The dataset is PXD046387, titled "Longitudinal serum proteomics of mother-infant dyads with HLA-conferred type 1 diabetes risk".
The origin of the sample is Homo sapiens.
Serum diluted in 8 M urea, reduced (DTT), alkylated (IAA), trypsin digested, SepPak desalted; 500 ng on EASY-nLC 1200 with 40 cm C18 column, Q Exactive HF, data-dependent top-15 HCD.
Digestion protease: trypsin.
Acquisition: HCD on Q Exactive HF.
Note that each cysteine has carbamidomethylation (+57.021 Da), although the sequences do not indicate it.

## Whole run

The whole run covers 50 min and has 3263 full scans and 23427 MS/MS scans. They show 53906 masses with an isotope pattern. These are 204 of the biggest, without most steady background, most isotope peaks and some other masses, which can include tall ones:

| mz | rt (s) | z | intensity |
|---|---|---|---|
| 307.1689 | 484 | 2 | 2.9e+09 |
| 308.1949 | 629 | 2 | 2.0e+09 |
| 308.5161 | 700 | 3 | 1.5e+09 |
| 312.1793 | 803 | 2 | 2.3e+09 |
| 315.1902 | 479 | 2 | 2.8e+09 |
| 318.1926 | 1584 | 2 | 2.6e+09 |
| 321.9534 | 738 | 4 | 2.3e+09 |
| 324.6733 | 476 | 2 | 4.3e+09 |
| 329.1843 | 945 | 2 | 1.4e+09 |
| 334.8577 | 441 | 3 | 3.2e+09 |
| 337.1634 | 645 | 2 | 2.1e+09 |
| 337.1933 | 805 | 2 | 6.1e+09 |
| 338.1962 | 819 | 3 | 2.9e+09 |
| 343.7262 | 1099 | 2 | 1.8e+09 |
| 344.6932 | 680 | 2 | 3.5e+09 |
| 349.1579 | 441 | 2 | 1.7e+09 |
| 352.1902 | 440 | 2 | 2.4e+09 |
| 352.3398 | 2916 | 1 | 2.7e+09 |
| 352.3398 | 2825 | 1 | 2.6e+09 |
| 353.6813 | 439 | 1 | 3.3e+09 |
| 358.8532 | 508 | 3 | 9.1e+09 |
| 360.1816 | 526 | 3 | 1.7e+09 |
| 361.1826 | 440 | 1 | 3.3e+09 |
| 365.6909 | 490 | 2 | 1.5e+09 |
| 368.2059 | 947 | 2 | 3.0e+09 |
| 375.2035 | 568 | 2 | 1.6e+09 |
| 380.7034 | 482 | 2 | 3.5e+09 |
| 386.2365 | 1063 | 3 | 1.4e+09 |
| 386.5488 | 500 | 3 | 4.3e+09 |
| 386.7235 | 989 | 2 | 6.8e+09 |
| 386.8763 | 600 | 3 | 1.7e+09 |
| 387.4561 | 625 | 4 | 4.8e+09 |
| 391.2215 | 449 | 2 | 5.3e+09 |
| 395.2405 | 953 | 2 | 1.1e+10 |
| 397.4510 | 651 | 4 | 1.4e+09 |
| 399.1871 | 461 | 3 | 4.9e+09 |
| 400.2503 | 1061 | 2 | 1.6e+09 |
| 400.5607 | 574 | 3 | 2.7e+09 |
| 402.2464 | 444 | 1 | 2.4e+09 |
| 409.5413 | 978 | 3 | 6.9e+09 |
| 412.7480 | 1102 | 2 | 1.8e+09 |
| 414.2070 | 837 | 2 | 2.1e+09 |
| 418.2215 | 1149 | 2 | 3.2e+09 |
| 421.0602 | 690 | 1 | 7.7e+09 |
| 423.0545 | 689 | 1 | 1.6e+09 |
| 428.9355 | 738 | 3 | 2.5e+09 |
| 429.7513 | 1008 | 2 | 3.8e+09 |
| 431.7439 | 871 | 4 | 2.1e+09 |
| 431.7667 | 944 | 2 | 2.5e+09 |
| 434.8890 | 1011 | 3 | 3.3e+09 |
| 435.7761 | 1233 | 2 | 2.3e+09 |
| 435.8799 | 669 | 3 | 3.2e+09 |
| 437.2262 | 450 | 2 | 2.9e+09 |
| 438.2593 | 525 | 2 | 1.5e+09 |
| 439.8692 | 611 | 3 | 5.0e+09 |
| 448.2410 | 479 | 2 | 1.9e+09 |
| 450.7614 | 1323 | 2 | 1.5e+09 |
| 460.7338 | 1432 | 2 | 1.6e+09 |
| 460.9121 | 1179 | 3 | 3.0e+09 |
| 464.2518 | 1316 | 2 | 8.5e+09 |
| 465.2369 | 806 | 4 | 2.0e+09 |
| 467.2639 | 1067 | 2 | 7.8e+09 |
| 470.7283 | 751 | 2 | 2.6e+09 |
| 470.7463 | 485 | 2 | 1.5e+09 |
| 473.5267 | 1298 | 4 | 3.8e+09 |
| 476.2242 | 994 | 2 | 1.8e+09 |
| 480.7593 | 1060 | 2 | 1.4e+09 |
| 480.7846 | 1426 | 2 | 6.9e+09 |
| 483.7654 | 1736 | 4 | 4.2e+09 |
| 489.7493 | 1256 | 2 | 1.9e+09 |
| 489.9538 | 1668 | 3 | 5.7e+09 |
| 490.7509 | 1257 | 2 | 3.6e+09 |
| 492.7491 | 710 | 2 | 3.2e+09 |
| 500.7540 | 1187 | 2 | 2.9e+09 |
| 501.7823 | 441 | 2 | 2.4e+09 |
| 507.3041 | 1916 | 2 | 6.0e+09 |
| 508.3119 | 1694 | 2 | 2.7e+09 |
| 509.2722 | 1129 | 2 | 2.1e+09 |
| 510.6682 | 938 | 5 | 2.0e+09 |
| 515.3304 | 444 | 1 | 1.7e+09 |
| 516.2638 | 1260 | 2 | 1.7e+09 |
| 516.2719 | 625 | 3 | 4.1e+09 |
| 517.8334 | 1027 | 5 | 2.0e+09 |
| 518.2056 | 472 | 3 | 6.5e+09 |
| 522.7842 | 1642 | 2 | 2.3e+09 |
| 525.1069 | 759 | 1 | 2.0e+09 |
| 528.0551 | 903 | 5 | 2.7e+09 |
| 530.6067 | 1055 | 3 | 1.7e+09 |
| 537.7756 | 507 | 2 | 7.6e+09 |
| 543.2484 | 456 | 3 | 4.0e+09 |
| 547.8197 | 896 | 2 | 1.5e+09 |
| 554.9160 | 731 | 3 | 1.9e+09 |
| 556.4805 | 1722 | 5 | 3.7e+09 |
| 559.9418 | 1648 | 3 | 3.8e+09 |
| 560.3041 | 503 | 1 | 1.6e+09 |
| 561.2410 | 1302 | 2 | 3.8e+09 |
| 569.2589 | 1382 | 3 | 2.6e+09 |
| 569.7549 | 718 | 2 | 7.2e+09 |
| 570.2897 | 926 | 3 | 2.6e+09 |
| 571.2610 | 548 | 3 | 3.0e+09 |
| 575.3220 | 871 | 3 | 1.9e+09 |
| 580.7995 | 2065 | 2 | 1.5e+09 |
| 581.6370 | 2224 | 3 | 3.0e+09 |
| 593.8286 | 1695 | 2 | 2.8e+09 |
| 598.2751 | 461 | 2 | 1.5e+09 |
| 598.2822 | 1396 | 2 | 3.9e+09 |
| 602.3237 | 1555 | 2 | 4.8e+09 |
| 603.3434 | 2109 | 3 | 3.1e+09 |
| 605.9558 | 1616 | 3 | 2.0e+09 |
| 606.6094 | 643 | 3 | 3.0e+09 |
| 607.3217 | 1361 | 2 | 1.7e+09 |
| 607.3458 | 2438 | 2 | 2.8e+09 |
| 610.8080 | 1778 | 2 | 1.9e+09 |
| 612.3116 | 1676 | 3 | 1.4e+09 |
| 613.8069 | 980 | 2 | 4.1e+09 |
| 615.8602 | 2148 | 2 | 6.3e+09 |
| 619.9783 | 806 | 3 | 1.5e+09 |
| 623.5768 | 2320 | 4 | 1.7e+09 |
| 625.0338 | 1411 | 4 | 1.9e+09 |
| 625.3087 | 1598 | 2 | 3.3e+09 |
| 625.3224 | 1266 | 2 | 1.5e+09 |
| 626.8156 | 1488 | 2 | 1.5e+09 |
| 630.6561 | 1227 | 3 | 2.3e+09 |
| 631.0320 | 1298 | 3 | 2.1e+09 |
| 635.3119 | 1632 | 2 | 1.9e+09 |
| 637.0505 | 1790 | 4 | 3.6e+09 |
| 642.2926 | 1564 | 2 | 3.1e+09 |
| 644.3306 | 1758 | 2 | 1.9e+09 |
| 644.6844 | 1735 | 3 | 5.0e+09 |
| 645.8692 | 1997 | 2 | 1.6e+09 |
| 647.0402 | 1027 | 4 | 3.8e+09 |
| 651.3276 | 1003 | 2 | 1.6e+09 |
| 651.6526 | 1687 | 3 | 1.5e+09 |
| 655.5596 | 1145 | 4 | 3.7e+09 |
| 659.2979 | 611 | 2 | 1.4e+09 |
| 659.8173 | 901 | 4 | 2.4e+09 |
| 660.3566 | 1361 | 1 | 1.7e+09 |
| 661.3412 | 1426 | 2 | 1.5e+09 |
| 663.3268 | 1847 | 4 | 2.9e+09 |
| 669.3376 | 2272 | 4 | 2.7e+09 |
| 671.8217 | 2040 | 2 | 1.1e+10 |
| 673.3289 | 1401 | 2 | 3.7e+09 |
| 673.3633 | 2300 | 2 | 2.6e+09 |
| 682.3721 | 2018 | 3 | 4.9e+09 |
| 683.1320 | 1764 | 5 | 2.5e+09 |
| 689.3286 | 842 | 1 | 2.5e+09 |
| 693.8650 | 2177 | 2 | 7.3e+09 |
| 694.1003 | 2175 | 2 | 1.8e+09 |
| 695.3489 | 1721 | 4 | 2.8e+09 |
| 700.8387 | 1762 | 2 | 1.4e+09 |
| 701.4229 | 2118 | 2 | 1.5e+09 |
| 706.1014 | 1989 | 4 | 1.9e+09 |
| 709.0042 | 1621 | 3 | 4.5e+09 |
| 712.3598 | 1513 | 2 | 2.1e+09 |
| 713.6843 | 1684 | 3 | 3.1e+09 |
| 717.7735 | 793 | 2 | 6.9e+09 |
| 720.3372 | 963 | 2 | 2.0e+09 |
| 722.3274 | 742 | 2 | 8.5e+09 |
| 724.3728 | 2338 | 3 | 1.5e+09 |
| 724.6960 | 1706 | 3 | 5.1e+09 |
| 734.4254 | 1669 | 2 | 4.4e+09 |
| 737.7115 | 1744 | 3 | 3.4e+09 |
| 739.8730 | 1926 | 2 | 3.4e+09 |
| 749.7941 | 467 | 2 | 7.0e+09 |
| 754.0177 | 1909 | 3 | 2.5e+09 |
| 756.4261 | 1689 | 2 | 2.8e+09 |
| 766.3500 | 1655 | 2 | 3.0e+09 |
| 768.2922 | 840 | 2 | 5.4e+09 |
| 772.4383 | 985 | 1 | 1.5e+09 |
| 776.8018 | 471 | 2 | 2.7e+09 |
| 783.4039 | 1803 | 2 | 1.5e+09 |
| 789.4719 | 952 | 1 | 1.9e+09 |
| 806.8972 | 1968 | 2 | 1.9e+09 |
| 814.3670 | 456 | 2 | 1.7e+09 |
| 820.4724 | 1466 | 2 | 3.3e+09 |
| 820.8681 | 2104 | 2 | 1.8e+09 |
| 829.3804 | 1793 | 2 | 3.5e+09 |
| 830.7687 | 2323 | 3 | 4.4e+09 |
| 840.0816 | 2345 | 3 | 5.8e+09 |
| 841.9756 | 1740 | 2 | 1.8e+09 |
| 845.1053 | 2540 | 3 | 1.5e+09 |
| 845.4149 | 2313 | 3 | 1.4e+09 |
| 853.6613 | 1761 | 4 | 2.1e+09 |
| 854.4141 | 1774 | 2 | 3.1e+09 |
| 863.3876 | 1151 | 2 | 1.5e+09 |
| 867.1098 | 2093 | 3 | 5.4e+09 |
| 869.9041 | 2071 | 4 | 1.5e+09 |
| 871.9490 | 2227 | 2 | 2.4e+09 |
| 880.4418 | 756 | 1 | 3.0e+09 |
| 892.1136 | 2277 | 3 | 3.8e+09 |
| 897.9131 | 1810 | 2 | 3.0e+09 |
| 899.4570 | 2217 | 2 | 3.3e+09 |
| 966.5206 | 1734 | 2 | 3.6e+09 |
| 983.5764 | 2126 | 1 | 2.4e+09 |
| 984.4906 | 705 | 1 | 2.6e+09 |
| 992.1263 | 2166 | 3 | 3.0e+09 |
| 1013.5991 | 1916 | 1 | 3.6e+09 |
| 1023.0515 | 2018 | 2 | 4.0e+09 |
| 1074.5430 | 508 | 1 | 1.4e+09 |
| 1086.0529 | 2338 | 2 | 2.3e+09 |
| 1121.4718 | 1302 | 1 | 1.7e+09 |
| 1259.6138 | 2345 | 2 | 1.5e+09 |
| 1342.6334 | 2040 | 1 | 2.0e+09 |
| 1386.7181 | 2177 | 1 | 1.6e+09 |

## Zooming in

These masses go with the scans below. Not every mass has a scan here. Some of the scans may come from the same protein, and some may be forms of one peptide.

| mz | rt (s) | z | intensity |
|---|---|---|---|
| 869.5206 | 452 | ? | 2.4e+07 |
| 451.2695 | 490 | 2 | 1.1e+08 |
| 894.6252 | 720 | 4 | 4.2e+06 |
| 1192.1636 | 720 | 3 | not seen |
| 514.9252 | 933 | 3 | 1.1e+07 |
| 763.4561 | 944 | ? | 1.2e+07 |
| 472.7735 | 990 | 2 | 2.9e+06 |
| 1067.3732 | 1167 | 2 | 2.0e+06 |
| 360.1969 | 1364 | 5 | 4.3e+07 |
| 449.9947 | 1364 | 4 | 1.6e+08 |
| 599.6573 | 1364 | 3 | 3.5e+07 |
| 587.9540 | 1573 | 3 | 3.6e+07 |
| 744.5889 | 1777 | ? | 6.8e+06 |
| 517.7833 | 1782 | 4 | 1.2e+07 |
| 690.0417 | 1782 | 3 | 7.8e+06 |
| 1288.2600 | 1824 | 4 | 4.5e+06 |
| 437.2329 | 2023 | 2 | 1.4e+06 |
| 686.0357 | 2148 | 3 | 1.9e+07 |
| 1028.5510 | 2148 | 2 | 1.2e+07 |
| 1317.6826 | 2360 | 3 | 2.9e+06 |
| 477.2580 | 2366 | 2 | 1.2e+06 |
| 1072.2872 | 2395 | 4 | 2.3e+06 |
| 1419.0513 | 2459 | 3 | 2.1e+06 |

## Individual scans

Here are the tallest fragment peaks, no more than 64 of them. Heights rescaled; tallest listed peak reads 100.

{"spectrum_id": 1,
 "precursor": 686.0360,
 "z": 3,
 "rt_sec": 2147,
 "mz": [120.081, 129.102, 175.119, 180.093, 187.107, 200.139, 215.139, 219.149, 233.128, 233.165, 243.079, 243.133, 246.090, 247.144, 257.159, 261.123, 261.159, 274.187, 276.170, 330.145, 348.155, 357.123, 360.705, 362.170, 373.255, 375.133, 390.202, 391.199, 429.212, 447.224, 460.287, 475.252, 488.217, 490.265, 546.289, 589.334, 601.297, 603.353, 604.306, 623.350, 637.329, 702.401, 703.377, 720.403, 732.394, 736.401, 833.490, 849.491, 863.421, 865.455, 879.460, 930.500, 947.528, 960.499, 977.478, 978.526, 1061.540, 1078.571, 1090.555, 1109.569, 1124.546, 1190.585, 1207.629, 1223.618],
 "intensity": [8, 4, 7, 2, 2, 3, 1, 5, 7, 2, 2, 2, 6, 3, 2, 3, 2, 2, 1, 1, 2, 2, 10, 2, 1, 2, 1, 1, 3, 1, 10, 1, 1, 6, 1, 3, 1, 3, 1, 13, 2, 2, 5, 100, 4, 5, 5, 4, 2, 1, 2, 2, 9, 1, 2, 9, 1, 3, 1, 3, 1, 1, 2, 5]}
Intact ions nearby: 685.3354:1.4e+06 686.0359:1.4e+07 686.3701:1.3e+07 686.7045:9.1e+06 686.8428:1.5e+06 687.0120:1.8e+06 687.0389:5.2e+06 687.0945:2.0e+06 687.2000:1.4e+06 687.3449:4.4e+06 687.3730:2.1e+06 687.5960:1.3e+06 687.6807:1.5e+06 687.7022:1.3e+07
What each peak is: 175.119 y1+, 274.187 y2+, 373.255 y3+, 460.287 y4+, 623.350 y5+, 720.403 y6+, 360.705 y6++, 833.490 y7+, 947.528 y8+, 1078.571 y9+, 604.306 y10++, 247.144 b2+, 490.265 b4+, 589.334 b5+, 736.401 b6+, 849.491 b7+, 978.526 b8+, 1109.569 b9+, 1223.618 b10+, 257.159 y2-NH3+, 703.377 y6-NH3+, 930.500 y8-NH3+, 1061.540 y9-NH3+, 1190.585 y10-NH3+, 219.149 a2+, 187.107 int SV, 215.139 int LE-CO, 233.128 int PY-CO, 233.165 int FL-CO, 243.133 int LE, 246.090 int MN, 261.123 int PY, 261.159 int FL, 276.170 int FK, 330.145 int PYS-H2O, 348.155 int PYS, 357.123 int EMN-H2O, 362.170 int DVF, 375.133 int EMN, 390.202 int FLE, 391.199 int FKD, 447.224 int PYSV, 475.252 int DVFL, 488.217 int LEMN, 546.289 int PYSVV, 120.081 imm(F)
Peptide: VFKDVFLEMNIPYSVVR [near certain, 99%]

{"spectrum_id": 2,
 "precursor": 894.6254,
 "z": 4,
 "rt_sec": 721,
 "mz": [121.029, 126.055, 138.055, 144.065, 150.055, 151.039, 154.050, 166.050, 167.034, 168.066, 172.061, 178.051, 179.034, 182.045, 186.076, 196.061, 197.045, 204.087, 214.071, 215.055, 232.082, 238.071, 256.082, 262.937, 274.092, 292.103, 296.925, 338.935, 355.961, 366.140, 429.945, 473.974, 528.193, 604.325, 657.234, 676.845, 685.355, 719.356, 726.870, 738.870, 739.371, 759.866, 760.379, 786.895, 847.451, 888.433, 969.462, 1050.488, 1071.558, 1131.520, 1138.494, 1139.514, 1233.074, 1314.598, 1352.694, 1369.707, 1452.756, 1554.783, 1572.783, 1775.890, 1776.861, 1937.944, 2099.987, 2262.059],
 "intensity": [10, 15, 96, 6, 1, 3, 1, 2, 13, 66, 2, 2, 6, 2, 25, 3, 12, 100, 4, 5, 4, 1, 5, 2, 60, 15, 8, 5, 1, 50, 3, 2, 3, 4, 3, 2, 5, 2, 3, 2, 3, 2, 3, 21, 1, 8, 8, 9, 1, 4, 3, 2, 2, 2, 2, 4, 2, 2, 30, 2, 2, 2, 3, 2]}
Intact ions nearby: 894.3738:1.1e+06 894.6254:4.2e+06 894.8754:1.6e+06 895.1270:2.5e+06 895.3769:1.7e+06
What each peak is: 604.325 y5+, 719.356 y6+, 847.451 y7+, 138.055 ox HexNAc fragment, 144.065 ox HexNAc fragment, 168.066 ox HexNAc-2H2O, 186.076 ox HexNAc-H2O, 204.087 ox HexNAc, 274.092 ox NeuAc-H2O, 292.103 ox NeuAc, 366.140 ox HexHexNAc, 528.193 ox Hex2HexNAc, 657.234 ox HexHexNAcNeuAc, 685.355 Y0++, 786.895 Y1++, 888.433 Y2++, 969.462 Y3++, 1050.488 Y4++, 1131.520 Y5++, 1369.707 Y0+, 1572.783 Y1+, 1775.890 Y2+, 1937.944 Y3+, 2099.987 Y4+, 2262.059 Y5+
Peptide: AN[Glycan:HexNAc4Hex5NeuAc2]ISHKDMQLGR selected as M+1 [very likely, 90%]

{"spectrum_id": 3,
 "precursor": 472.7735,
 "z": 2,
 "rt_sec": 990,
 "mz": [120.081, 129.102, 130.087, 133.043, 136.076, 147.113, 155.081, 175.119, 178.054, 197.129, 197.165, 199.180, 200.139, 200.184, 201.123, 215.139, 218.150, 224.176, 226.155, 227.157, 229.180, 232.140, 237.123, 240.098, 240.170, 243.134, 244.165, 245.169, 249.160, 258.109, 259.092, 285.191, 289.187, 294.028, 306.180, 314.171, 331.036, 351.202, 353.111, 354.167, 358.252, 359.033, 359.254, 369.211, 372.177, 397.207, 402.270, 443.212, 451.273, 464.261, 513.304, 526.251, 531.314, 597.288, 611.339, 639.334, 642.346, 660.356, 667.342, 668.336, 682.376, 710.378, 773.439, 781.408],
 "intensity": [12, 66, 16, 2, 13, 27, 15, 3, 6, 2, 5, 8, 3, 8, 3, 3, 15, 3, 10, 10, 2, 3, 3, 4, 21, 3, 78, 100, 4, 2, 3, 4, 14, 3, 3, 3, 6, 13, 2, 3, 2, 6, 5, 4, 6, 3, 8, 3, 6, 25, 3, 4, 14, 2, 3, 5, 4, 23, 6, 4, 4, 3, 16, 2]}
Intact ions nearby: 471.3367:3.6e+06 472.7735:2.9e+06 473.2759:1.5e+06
What each peak is: 147.113 y1+, 218.150 y2+, 289.187 y3+, 402.270 y4+, 531.314 y5+, 660.356 y6+, 773.439 y7+, 285.191 b2+, 129.102 y1-H2O+, 130.087 y1-NH3+, 200.139 y2-H2O+, 201.123 y2-NH3+, 513.304 y5-H2O+, 642.346 y6-H2O+, 397.207 b3-NH3+, 526.251 b4-NH3+, 639.334 b5-NH3+, 710.378 b6-NH3+, 781.408 b7-NH3+, 464.261 precursor-NH3++, 314.171 int EIA, 354.167 int IEE-H2O, 372.177 int IEE, 443.212 int EEIA
Peptide: [Carbamyl]-KIEEIAAK [very likely, 90%]

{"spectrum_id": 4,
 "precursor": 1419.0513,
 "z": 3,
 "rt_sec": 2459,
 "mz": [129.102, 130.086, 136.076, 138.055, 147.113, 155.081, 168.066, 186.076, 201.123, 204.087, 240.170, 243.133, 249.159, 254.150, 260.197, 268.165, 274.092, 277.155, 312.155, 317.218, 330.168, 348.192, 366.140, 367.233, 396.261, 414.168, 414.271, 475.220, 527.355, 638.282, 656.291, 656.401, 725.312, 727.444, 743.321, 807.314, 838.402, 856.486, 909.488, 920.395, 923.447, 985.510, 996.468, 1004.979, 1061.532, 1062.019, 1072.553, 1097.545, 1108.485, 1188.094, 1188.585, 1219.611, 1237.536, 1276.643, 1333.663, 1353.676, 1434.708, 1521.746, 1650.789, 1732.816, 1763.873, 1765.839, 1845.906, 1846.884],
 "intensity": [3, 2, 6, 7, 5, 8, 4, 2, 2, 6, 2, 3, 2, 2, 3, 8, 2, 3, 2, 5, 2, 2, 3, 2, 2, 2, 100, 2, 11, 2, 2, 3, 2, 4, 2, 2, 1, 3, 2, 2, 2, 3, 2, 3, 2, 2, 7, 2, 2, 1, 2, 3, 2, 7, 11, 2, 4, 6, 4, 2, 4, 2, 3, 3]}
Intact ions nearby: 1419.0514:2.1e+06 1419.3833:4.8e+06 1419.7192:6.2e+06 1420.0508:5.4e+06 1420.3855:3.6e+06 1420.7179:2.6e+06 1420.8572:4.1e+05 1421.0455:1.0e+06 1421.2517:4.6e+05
What each peak is: 147.113 y1+, 260.197 y2+, 317.218 y3+, 414.271 y4+, 527.355 y5+, 656.401 y6+, 727.444 y7+, 856.486 y8+, 985.510 y9+, 1072.553 y10+, 1219.611 y11+, 1276.643 y12+, 1333.663 y13+, 1434.708 y14+, 1521.746 y15+, 1650.789 y16+, 1763.873 y17+, 243.133 b2+, 330.168 b3+, 656.291 b5+, 743.321 b6+, 1732.816 b14+, 1845.906 b15+, 923.447 b15++, 1004.979 b16++, 1061.532 b17++, 129.102 y1-H2O+, 130.086 y1-NH3+, 396.261 y4-H2O+, 312.155 b3-H2O+, 475.220 b4-H2O+, 638.282 b5-H2O+, 725.312 b6-H2O+, 838.402 b7-H2O+, 996.468 b16-NH3++, 1188.094 b20-H2O++, 1188.585 b20-NH3++, 155.081 int PG, 201.123 int LS, 249.159 int YL-CO, 268.165 int IPG, 277.155 int YL, 348.192 int YIA, 414.168 int SYY, 136.076 imm(Y)
Peptide: ELSYYSLEDLNNKYLYIAVTVIESTGGFSEEAEIPGIK [near certain, 99%]

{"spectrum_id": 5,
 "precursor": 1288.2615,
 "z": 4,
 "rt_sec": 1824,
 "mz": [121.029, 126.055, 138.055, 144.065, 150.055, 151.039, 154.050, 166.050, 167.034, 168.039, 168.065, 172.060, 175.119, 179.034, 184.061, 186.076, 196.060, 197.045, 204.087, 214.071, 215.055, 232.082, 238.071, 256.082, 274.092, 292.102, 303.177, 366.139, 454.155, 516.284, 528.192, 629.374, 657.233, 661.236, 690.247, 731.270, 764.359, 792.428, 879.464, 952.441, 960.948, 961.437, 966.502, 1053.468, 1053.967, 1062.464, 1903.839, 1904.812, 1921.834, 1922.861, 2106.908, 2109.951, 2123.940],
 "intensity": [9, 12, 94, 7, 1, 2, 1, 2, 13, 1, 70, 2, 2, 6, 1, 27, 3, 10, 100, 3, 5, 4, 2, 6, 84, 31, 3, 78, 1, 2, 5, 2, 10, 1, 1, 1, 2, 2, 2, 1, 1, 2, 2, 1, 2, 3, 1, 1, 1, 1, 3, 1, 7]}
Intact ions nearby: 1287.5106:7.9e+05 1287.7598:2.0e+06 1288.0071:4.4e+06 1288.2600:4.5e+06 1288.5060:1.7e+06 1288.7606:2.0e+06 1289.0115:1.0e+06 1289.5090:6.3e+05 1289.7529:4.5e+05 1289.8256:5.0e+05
What each peak is: 175.119 y1+, 303.177 y2+, 516.284 y4+, 629.374 y5+, 792.428 y6+, 879.464 y7+, 966.502 y8+, 661.236 b5-NH3+, 138.055 ox HexNAc fragment, 144.065 ox HexNAc fragment, 168.065 ox HexNAc-2H2O, 186.076 ox HexNAc-H2O, 204.087 ox HexNAc, 274.092 ox NeuAc-H2O, 292.102 ox NeuAc, 366.139 ox HexHexNAc, 528.192 ox Hex2HexNAc, 657.233 ox HexHexNAcNeuAc, 960.948 Y0++, 1062.464 Y1++, 2123.940 Y1+
Peptide: QNQCFYNSSYLNVQR carrying about 3227 Da of N-glycan of unsettled composition, taking the precursor as the M+2 isotope peak [very likely, 90%]

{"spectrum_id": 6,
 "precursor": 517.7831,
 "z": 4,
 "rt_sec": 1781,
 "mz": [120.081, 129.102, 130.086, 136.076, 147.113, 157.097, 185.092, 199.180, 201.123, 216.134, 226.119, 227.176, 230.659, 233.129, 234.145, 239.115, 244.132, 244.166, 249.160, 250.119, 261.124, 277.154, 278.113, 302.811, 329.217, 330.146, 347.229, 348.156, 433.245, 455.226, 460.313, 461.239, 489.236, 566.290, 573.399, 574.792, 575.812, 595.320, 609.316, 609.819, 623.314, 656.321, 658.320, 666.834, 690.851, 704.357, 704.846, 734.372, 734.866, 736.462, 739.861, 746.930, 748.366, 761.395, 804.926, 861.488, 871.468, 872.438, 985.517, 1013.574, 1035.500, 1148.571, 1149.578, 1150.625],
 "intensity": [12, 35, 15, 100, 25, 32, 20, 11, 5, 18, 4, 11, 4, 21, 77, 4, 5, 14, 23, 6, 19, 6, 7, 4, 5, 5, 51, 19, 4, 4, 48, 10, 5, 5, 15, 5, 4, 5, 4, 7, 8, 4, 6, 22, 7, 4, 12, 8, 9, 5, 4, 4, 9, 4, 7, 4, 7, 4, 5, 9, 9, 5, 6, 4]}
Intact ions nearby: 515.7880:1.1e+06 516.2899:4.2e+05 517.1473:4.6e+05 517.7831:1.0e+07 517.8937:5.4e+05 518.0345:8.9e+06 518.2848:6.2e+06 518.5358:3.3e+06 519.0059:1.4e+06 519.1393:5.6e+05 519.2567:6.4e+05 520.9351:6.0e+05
What each peak is: 147.113 y1+, 234.145 y2+, 347.229 y3+, 460.313 y4+, 230.659 y4++, 573.399 y5+, 736.462 y6+, 1013.574 y8+, 1150.625 y9+, 575.812 y9++, 746.930 y12++, 185.092 b2+, 348.156 b3+, 461.239 b4+, 704.357 b6+, 609.819 b10++, 666.834 b11++, 748.366 b12++, 129.102 y1-H2O+, 130.086 y1-NH3+, 216.134 y2-H2O+, 329.217 y3-H2O+, 330.146 b3-H2O+, 658.320 b11-NH3++, 739.861 b12-NH3++, 157.097 a2+, 433.245 a4+, 199.180 int LI-CO, 201.123 int LS, 227.176 int LI, 233.129 int PY-CO, 239.115 int TH, 249.160 int YI-CO, 250.119 int YN-CO, 261.124 int PY, 277.154 int YI, 278.113 int YN, 489.236 int PYID, 136.076 imm(Y)
Peptide: SPYIDKITHYNYLILSK [near certain, 99%]

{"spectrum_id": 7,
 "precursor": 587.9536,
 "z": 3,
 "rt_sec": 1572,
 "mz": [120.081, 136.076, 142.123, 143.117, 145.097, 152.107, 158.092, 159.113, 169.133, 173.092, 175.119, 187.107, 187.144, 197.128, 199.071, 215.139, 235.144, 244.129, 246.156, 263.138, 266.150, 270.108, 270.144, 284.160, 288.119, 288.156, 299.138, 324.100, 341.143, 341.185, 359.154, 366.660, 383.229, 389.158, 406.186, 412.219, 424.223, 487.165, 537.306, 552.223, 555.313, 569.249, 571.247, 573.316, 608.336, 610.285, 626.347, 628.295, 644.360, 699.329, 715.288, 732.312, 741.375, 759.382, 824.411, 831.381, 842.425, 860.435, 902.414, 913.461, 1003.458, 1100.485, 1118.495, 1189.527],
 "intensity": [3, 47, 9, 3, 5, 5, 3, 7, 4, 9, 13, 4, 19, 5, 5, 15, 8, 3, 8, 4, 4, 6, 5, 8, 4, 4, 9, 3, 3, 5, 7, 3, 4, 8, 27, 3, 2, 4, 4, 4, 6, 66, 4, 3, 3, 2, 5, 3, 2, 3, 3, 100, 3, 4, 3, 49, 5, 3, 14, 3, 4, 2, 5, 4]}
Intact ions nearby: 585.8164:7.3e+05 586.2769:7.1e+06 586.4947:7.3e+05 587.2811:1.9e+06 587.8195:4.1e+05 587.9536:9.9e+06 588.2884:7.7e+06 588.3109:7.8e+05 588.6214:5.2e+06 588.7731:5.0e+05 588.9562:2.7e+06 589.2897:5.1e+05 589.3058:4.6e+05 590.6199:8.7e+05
What each peak is: no assignments
Peptide: unidentified

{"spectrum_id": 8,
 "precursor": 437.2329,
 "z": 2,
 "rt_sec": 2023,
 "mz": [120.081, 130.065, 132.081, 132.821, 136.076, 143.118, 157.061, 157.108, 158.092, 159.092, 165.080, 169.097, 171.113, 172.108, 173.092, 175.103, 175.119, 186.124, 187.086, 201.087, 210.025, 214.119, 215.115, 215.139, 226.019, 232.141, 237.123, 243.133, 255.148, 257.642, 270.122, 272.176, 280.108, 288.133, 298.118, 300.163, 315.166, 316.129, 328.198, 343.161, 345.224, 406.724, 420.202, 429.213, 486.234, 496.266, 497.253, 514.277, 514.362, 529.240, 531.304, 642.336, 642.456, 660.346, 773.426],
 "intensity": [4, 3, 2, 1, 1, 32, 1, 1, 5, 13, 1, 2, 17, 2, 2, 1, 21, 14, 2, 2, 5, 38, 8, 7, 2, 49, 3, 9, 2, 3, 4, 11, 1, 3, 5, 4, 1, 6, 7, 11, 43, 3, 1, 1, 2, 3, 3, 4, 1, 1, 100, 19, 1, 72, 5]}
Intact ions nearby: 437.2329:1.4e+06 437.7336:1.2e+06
What each peak is: 175.119 y1+, 232.141 y2+, 345.224 y3+, 531.304 y4+, 660.346 y5+, 773.426 y6+, 214.119 b2+, 343.161 b3+, 529.240 b4+, 157.108 y1-H2O+, 158.092 y1-NH3+, 215.115 y2-NH3+, 328.198 y3-NH3+, 514.277 y4-NH3+, 257.642 y4-NH3++, 186.124 a2+, 315.166 a3+, 143.118 int IG-CO, 171.113 int IG, 215.139 int LE-CO, 243.133 int LE, 288.133 int EW-CO, 298.118 int EW-H2O, 316.129 int EW, 429.213 int LEW, 486.234 int EWIG, 159.092 imm(W)
Peptide: [Carbamyl]-GLEWIGR [likely, 80%]; [Carbamyl]-GLEWLGR [long shot, 10%]

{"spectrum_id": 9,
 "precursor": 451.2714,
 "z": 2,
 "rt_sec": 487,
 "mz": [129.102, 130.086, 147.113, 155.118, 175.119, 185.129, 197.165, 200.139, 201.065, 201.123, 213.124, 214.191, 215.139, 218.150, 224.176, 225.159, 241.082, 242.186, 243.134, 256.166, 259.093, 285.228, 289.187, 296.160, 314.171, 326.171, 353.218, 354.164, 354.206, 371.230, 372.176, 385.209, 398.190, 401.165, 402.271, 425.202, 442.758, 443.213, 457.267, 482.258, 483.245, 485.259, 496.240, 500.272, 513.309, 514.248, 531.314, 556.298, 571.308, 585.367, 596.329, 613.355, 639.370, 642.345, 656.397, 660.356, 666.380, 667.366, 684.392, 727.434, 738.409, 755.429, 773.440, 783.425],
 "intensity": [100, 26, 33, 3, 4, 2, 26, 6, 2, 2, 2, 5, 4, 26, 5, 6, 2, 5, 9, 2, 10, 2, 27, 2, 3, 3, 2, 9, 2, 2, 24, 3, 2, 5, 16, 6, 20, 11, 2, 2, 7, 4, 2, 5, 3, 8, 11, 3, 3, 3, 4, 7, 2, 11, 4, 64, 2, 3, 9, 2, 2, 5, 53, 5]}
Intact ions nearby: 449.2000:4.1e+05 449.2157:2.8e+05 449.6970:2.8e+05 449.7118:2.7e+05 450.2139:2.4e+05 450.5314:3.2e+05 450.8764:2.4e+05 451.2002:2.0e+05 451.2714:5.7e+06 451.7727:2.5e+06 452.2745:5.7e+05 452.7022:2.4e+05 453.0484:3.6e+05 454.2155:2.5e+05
Against scan 3, this peptide measures about 43.00 Da lighter. The peaks in common include scan 3's y1+, y2+, y3+, y4+, y5+, y6+ and y7+. Shifted by that mass: that scan's b2+ to 242.186.
What each peak is: 147.113 y1+, 218.150 y2+, 289.187 y3+, 402.271 y4+, 531.314 y5+, 660.356 y6+, 773.440 y7+, 242.186 b2+, 371.230 b3+, 500.272 b4+, 613.355 b5+, 684.392 b6+, 755.429 b7+, 129.102 y1-H2O+, 130.086 y1-NH3+, 200.139 y2-H2O+, 201.123 y2-NH3+, 642.345 y6-H2O+, 224.176 b2-H2O+, 225.159 b2-NH3+, 353.218 b3-H2O+, 354.206 b3-NH3+, 482.258 b4-H2O+, 483.245 b4-NH3+, 596.329 b5-NH3+, 666.380 b6-H2O+, 667.366 b6-NH3+, 738.409 b7-NH3+, 214.191 a2+, 656.397 a6+, 727.434 a7+, 442.758 precursor-NH3++, 185.129 int IA, 215.139 int IE-CO, 241.082 int EE-H2O, 243.134 int IE, 256.166 int IAA, 259.093 int EE, 296.160 int EIA-H2O, 314.171 int EIA, 354.164 int IEE-H2O, 372.176 int IEE, 385.209 int EIAA, 443.213 int EEIA, 485.259 int IEEI
Peptide: KIEEIAAK [near certain, 99%]

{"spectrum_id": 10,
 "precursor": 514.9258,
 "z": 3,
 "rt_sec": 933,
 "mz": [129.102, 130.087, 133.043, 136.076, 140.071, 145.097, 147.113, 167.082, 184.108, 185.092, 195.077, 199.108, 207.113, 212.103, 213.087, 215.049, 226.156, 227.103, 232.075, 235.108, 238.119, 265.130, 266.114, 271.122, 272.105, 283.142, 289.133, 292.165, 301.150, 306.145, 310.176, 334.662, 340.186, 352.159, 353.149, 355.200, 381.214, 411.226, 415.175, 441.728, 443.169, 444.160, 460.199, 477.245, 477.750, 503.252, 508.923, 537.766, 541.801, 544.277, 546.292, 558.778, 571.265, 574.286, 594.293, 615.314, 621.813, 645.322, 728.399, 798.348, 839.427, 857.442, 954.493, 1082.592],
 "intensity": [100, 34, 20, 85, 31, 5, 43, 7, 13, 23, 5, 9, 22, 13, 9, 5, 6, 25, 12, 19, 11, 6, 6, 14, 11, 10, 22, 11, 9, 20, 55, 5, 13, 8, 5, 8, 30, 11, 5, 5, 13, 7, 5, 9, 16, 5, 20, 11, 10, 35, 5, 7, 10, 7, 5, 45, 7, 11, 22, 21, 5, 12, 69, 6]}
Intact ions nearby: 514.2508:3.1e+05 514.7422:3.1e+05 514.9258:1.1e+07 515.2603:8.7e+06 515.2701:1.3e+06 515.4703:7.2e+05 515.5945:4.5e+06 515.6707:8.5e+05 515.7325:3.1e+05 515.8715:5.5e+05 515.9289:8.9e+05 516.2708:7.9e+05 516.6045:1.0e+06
What each peak is: 147.113 y1+, 310.176 y2+, 381.214 y3+, 544.277 y4+, 615.314 y5+, 728.399 y6+, 857.442 y7+, 954.493 y8+, 477.750 y8++, 1082.592 y9+, 541.801 y9++, 621.813 y10++, 301.150 b3+, 129.102 y1-H2O+, 130.087 y1-NH3+, 292.165 y2-H2O+, 839.427 y7-H2O+, 212.103 b2-H2O+, 213.087 b2-NH3+, 283.142 b3-H2O+, 443.169 b4-H2O+, 571.265 b5-H2O+, 334.662 b6-H2O++, 798.348 b7-NH3+, 508.923 precursor-H2O+++, 199.108 int PE-CO, 207.113 int AY-CO, 226.156 int KP, 227.103 int PE, 232.075 int AC, 235.108 int AY, 289.133 int CK, 306.145 int AYA, 340.186 int PEI, 355.200 int KPE, 411.226 int PEIA, 574.286 int PEIAY, 645.322 int PEIAYA, 133.043 imm(C(cam)), 136.076 imm(Y)
Peptide: QTACKPEIAYAYK [near certain, 99%]

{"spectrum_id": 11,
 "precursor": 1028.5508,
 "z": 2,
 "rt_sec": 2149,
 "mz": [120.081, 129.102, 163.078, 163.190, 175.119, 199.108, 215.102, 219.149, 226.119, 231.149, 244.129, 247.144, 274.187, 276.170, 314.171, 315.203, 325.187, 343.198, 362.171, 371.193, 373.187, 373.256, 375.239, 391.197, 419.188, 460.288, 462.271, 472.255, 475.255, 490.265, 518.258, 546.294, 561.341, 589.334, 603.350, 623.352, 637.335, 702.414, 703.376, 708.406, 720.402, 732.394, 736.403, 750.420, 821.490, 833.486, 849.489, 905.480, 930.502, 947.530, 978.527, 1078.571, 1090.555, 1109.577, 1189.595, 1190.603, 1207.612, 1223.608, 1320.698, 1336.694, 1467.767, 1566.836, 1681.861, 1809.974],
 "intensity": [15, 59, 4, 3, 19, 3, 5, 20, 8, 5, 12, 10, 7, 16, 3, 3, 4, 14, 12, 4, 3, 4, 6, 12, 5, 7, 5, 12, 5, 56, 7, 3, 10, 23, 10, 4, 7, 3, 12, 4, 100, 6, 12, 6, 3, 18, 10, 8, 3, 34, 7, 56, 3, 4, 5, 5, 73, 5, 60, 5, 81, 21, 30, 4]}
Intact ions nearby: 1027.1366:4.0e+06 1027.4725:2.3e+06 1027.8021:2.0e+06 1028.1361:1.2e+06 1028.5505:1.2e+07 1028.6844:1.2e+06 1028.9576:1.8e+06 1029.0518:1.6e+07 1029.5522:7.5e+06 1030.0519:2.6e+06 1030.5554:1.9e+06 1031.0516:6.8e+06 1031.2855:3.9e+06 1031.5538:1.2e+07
The same neutral mass as scan 1, at another charge and at about the same time. Recurring here: that scan's y2+, y3+, y4+, y5+, y6+, y7+, y8+ and y9+.
What each peak is: 175.119 y1+, 274.187 y2+, 373.256 y3+, 460.288 y4+, 623.352 y5+, 720.402 y6+, 833.486 y7+, 947.530 y8+, 1078.571 y9+, 1207.612 y10+, 1320.698 y11+, 1467.767 y12+, 1566.836 y13+, 1681.861 y14+, 905.480 y15++, 247.144 b2+, 375.239 b3+, 490.265 b4+, 589.334 b5+, 736.403 b6+, 849.489 b7+, 978.527 b8+, 1109.577 b9+, 1223.608 b10+, 1336.694 b11+, 703.376 y6-NH3+, 930.502 y8-NH3+, 1189.595 y10-H2O+, 472.255 b4-H2O+, 219.149 a2+, 462.271 a4+, 561.341 a5+, 708.406 a6+, 821.490 a7+, 215.102 int DV, 244.129 int KD, 276.170 int FK, 325.187 int NIP, 343.198 int KDV, 362.171 int DVF, 391.197 int FKD, 475.255 int DVFL, 546.294 int PYSVV, 120.081 imm(F), 1190.603 y10-H2O+ M+1
Peptide: VFKDVFLEMNIPYSVVR [near certain, 99%]

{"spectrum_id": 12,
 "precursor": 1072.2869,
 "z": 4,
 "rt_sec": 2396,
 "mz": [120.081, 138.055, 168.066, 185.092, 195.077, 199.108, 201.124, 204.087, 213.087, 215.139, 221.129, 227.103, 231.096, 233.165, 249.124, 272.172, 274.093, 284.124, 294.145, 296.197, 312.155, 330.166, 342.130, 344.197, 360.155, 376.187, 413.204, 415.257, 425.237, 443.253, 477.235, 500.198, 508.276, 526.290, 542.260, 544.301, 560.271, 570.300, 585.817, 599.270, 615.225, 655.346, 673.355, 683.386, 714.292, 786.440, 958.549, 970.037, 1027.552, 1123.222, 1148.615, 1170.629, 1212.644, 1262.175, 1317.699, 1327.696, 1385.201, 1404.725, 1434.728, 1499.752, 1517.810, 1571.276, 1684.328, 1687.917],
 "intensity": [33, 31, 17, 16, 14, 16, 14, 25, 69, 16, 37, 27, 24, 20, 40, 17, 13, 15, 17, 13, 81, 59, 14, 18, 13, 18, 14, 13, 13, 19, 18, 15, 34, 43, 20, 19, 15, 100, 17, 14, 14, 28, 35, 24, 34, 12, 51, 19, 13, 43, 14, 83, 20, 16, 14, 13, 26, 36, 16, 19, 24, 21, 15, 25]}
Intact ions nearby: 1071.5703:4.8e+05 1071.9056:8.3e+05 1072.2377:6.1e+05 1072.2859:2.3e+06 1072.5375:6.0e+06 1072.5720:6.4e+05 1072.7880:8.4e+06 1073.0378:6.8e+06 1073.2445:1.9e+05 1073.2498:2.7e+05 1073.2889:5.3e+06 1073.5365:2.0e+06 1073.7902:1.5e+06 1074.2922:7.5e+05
What each peak is: 272.172 y2+, 570.300 y5+, 683.386 y6+, 958.549 y8+, 1170.629 y10+, 585.817 y10++, 1317.699 y11+, 1404.725 y12+, 1517.810 y13+, 1687.917 y15+, 1212.644 y21++, 1262.175 y22++, 1327.696 y23++, 1385.201 y24++, 1434.728 y25++, 1571.276 y28++, 1684.328 y30++, 1123.222 y30+++, 231.096 b2+, 330.166 b3+, 443.253 b4+, 544.301 b5+, 213.087 b2-H2O+, 312.155 b3-H2O+, 425.237 b4-H2O+, 526.290 b5-H2O+, 673.355 b6-H2O+, 786.440 b7-H2O+, 415.257 a4+, 185.092 int PS, 199.108 int PE-CO, 201.124 int TV, 215.139 int LT, 221.129 int TF-CO, 227.103 int PE, 249.124 int TF, 284.124 int PEG, 342.130 int DPE, 360.155 int FPD, 376.187 int FID, 477.235 int TFID, 500.198 int PEGSE, 599.270 int PEGSEV, 120.081 imm(F)
Peptide: ETVLTFIDPEGSEVDMVEEIDHIGIISFPDFKIPSNPR [near certain, 99%]

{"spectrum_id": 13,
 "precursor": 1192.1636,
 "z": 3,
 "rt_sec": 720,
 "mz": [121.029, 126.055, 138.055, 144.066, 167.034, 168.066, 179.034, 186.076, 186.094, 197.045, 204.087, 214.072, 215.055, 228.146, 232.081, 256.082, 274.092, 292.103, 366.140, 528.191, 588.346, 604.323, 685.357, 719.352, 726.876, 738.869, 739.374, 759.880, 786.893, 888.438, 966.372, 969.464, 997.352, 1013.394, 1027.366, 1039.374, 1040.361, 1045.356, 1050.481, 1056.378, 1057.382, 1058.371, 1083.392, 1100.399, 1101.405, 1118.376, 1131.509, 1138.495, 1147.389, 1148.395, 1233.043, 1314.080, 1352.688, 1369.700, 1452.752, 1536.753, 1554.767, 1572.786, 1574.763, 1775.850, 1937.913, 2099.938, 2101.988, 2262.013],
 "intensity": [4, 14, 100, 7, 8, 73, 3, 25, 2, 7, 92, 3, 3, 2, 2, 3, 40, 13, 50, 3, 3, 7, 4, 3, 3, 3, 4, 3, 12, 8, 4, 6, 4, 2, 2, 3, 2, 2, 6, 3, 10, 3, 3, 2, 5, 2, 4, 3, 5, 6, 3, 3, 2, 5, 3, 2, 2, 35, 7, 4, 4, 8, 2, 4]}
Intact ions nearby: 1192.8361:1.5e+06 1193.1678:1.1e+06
What each peak is: no assignments
Peptide: unassigned

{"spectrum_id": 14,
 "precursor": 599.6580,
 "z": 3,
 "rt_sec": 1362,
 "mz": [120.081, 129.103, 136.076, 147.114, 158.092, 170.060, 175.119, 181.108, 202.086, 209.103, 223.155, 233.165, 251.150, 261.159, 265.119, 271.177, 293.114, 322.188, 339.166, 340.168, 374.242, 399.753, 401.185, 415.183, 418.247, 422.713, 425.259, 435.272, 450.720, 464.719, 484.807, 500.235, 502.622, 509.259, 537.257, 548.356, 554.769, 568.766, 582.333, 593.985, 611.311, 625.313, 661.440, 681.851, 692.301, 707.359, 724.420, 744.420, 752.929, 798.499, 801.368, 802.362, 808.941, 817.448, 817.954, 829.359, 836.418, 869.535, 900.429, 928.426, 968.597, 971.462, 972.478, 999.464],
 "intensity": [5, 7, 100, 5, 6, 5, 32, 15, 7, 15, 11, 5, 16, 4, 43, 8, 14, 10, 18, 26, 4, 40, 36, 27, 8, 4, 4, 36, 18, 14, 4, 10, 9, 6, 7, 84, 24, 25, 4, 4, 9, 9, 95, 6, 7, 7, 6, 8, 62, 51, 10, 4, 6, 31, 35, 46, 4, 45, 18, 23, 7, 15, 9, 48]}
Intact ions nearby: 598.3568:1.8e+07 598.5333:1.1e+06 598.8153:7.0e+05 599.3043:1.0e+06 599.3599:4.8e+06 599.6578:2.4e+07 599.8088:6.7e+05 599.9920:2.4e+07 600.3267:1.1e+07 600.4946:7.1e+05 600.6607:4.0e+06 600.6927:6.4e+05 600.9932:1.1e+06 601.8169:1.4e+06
What each peak is: 175.119 y1+, 435.272 y3+, 548.356 y4+, 661.440 y5+, 798.499 y6+, 399.753 y6++, 869.535 y7+, 968.597 y8+, 484.807 y8++, 724.420 y12++, 752.929 y13++, 817.448 y14++, 293.114 b2+, 692.301 b6+, 829.359 b7+, 415.183 b7++, 928.426 b8+, 464.719 b8++, 999.464 b9+, 500.235 b9++, 568.766 b10++, 625.313 b11++, 681.851 b12++, 158.092 y1-NH3+, 271.177 y2-NH3+, 418.247 y3-NH3+, 744.420 y13-NH3++, 808.941 y14-NH3++, 265.119 a2+, 801.368 a7+, 900.429 a8+, 593.985 precursor-NH3+++, 181.108 int AH-CO, 209.103 int AH, 223.155 int HL-CO, 233.165 int LF-CO, 251.150 int HL, 261.159 int LF, 322.188 int AHL, 374.242 int LLF, 120.081 imm(F), 136.076 imm(Y), 817.954 y14++ M+1
Peptide: YEGGREHVAHLLFLR [near certain, 99%]

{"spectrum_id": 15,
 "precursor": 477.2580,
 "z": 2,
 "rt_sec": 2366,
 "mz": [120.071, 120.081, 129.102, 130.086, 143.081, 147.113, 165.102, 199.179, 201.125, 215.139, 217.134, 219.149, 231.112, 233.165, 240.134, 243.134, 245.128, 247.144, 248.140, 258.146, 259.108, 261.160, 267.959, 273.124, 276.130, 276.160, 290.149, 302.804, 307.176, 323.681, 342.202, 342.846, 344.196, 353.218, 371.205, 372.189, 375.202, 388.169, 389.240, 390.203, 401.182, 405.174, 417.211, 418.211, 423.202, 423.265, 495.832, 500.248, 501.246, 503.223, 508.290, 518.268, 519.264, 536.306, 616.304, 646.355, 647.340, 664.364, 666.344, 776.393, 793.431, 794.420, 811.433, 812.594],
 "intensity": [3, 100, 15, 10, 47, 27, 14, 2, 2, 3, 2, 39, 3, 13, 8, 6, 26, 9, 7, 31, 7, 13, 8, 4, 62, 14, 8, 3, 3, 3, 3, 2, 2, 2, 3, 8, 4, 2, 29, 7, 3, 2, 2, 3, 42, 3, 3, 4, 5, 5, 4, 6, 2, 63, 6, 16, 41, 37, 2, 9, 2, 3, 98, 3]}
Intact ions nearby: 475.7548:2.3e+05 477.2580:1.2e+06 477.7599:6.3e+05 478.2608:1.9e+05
What each peak is: 147.113 y1+, 276.160 y2+, 389.240 y3+, 536.306 y4+, 664.364 y5+, 811.433 y6+, 143.081 b1+, 290.149 b2+, 418.211 b3+, 129.102 y1-H2O+, 130.086 y1-NH3+, 258.146 y2-H2O+, 646.355 y5-H2O+, 647.340 y5-NH3+, 323.681 y5-H2O++, 793.431 y6-H2O+, 401.182 b3-NH3+, 215.139 int LE-CO, 233.165 int FL-CO, 243.134 int LE, 261.160 int FL, 372.189 int FLE-H2O, 390.203 int FLE, 423.202 int FQF, 120.081 imm(F)
Peptide: [Carbamyl]-VFQFLEK [likely, 80%]

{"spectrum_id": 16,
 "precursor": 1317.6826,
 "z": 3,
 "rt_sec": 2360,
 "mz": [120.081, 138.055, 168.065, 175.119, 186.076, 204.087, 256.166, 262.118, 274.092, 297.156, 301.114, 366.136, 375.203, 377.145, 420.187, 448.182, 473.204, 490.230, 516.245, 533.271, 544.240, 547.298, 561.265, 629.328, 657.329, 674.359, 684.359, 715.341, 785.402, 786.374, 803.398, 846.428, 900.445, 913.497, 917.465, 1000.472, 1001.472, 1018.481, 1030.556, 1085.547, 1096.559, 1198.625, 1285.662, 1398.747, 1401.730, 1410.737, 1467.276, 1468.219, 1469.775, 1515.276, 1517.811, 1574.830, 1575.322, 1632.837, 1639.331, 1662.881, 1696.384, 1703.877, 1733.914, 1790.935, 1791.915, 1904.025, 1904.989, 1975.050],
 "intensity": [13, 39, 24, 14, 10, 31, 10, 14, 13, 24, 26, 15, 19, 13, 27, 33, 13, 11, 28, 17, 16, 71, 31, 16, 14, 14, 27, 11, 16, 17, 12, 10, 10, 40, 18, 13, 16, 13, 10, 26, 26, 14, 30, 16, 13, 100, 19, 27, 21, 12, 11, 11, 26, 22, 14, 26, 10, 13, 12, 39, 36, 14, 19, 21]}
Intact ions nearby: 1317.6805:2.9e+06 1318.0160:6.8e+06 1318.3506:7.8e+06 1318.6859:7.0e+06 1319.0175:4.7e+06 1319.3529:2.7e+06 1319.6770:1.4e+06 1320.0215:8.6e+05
What each peak is: 175.119 y1+, 547.298 y4+, 684.359 y5+, 785.402 y6+, 913.497 y7+, 1085.547 y9+, 1198.625 y10+, 1285.662 y11+, 1398.747 y12+, 1469.775 y13+, 1632.837 y14+, 1703.877 y15+, 1790.935 y16+, 1904.025 y17+, 1975.050 y18+, 1410.737 y26++, 1467.276 y27++, 1517.811 y28++, 1574.830 y29++, 1639.331 y30++, 301.114 b3+, 448.182 b4+, 561.265 b5+, 674.359 b6+, 803.398 b7+, 1018.481 b9+, 1401.730 y26-H2O++, 544.240 b5-NH3+, 657.329 b6-NH3+, 786.374 b7-NH3+, 1000.472 b9-H2O+, 1001.472 b9-NH3+, 1575.322 b30-NH3++, 420.187 a4+, 533.271 a5+, 262.118 int NF, 297.156 int PAQ, 375.203 int NFL, 377.145 int DNF, 490.230 int DNFL, 120.081 imm(F)
Peptide: ADNFLLENTLPAQSTFTLAISAYALSLGDKTHPQFR [near certain, 99%]

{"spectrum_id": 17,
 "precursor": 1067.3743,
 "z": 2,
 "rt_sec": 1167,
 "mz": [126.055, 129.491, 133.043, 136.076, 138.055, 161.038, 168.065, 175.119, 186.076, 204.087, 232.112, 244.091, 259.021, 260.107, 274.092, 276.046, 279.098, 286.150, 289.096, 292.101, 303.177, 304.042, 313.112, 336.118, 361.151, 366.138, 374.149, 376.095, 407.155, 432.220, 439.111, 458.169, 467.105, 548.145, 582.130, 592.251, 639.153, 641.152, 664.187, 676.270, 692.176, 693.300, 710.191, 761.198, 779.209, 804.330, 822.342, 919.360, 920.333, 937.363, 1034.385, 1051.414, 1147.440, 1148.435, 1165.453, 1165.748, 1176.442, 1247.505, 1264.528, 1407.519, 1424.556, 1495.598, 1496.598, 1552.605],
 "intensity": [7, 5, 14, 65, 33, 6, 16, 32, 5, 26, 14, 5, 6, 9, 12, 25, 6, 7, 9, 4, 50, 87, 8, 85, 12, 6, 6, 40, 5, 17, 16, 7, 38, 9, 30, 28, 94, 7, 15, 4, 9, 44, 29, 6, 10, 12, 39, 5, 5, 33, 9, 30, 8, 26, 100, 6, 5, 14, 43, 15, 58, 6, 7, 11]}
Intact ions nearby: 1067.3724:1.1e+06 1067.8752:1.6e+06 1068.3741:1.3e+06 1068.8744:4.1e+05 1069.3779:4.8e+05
What each peak is: no assignments
Peptide: no peptide assigned

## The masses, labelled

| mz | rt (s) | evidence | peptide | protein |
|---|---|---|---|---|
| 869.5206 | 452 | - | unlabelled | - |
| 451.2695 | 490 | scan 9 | KIEEIAAK | C5 |
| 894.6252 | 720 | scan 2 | AN[Glycan:HexNAc4Hex5NeuAc2]ISHKDMQLGR selected as M+1 | C5 |
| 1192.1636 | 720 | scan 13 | unlabelled | - |
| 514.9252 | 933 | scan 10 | QTACKPEIAYAYK | C5 |
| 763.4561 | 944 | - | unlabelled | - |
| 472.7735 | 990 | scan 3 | [Carbamyl]-KIEEIAAK | C5 |
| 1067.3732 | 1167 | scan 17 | unlabelled | - |
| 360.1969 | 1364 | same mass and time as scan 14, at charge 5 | YEGGREHVAHLLFLR | ORM2 |
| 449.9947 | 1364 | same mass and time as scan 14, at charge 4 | YEGGREHVAHLLFLR | ORM2 |
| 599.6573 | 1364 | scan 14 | YEGGREHVAHLLFLR | ORM2 |
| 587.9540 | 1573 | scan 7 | unlabelled | - |
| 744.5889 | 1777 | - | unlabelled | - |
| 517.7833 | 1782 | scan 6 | SPYIDKITHYNYLILSK | C5 |
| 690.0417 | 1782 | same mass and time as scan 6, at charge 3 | SPYIDKITHYNYLILSK | C5 |
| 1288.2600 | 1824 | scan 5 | QNQCFYNSSYLNVQR plus an N-glycan near 3227 Da; its composition is open, taking the precursor as the M+2 isotope peak | ORM2 |
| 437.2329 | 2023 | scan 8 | [Carbamyl]-GLEWIGR (I or L uncertain) | IGHV6-1 (or a close relative) |
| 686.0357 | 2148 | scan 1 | VFKDVFLEMNIPYSVVR | C5 |
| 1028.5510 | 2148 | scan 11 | VFKDVFLEMNIPYSVVR | C5 |
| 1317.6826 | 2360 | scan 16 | ADNFLLENTLPAQSTFTLAISAYALSLGDKTHPQFR | C5 |
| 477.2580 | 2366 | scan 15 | [Carbamyl]-VFQFLEK (uncertain) | C5 (or a close relative), if the peptide is right |
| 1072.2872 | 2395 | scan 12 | ETVLTFIDPEGSEVDMVEEIDHIGIISFPDFKIPSNPR | C5 |
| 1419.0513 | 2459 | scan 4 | ELSYYSLEDLNNKYLYIAVTVIESTGGFSEEAEIPGIK | C5 |

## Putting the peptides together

- Scans 1, 2, 3, 4, 6, 9, 10, 11, 12 and 16: 8 peptides of Complement C5 (C5, P01031). These scans cover residues 158-195, 309-346, 490-506, 682-689, 740-751, 819-835, 1171-1206 and 1550-1562 of its 1676 residues. Scan 15 may belong here too.
- Scans 5 and 14: 2 peptides of Alpha-1-acid glycoprotein 2 (ORM2, P19652). These scans cover residues 87-101 and 109-123 of its 201 residues.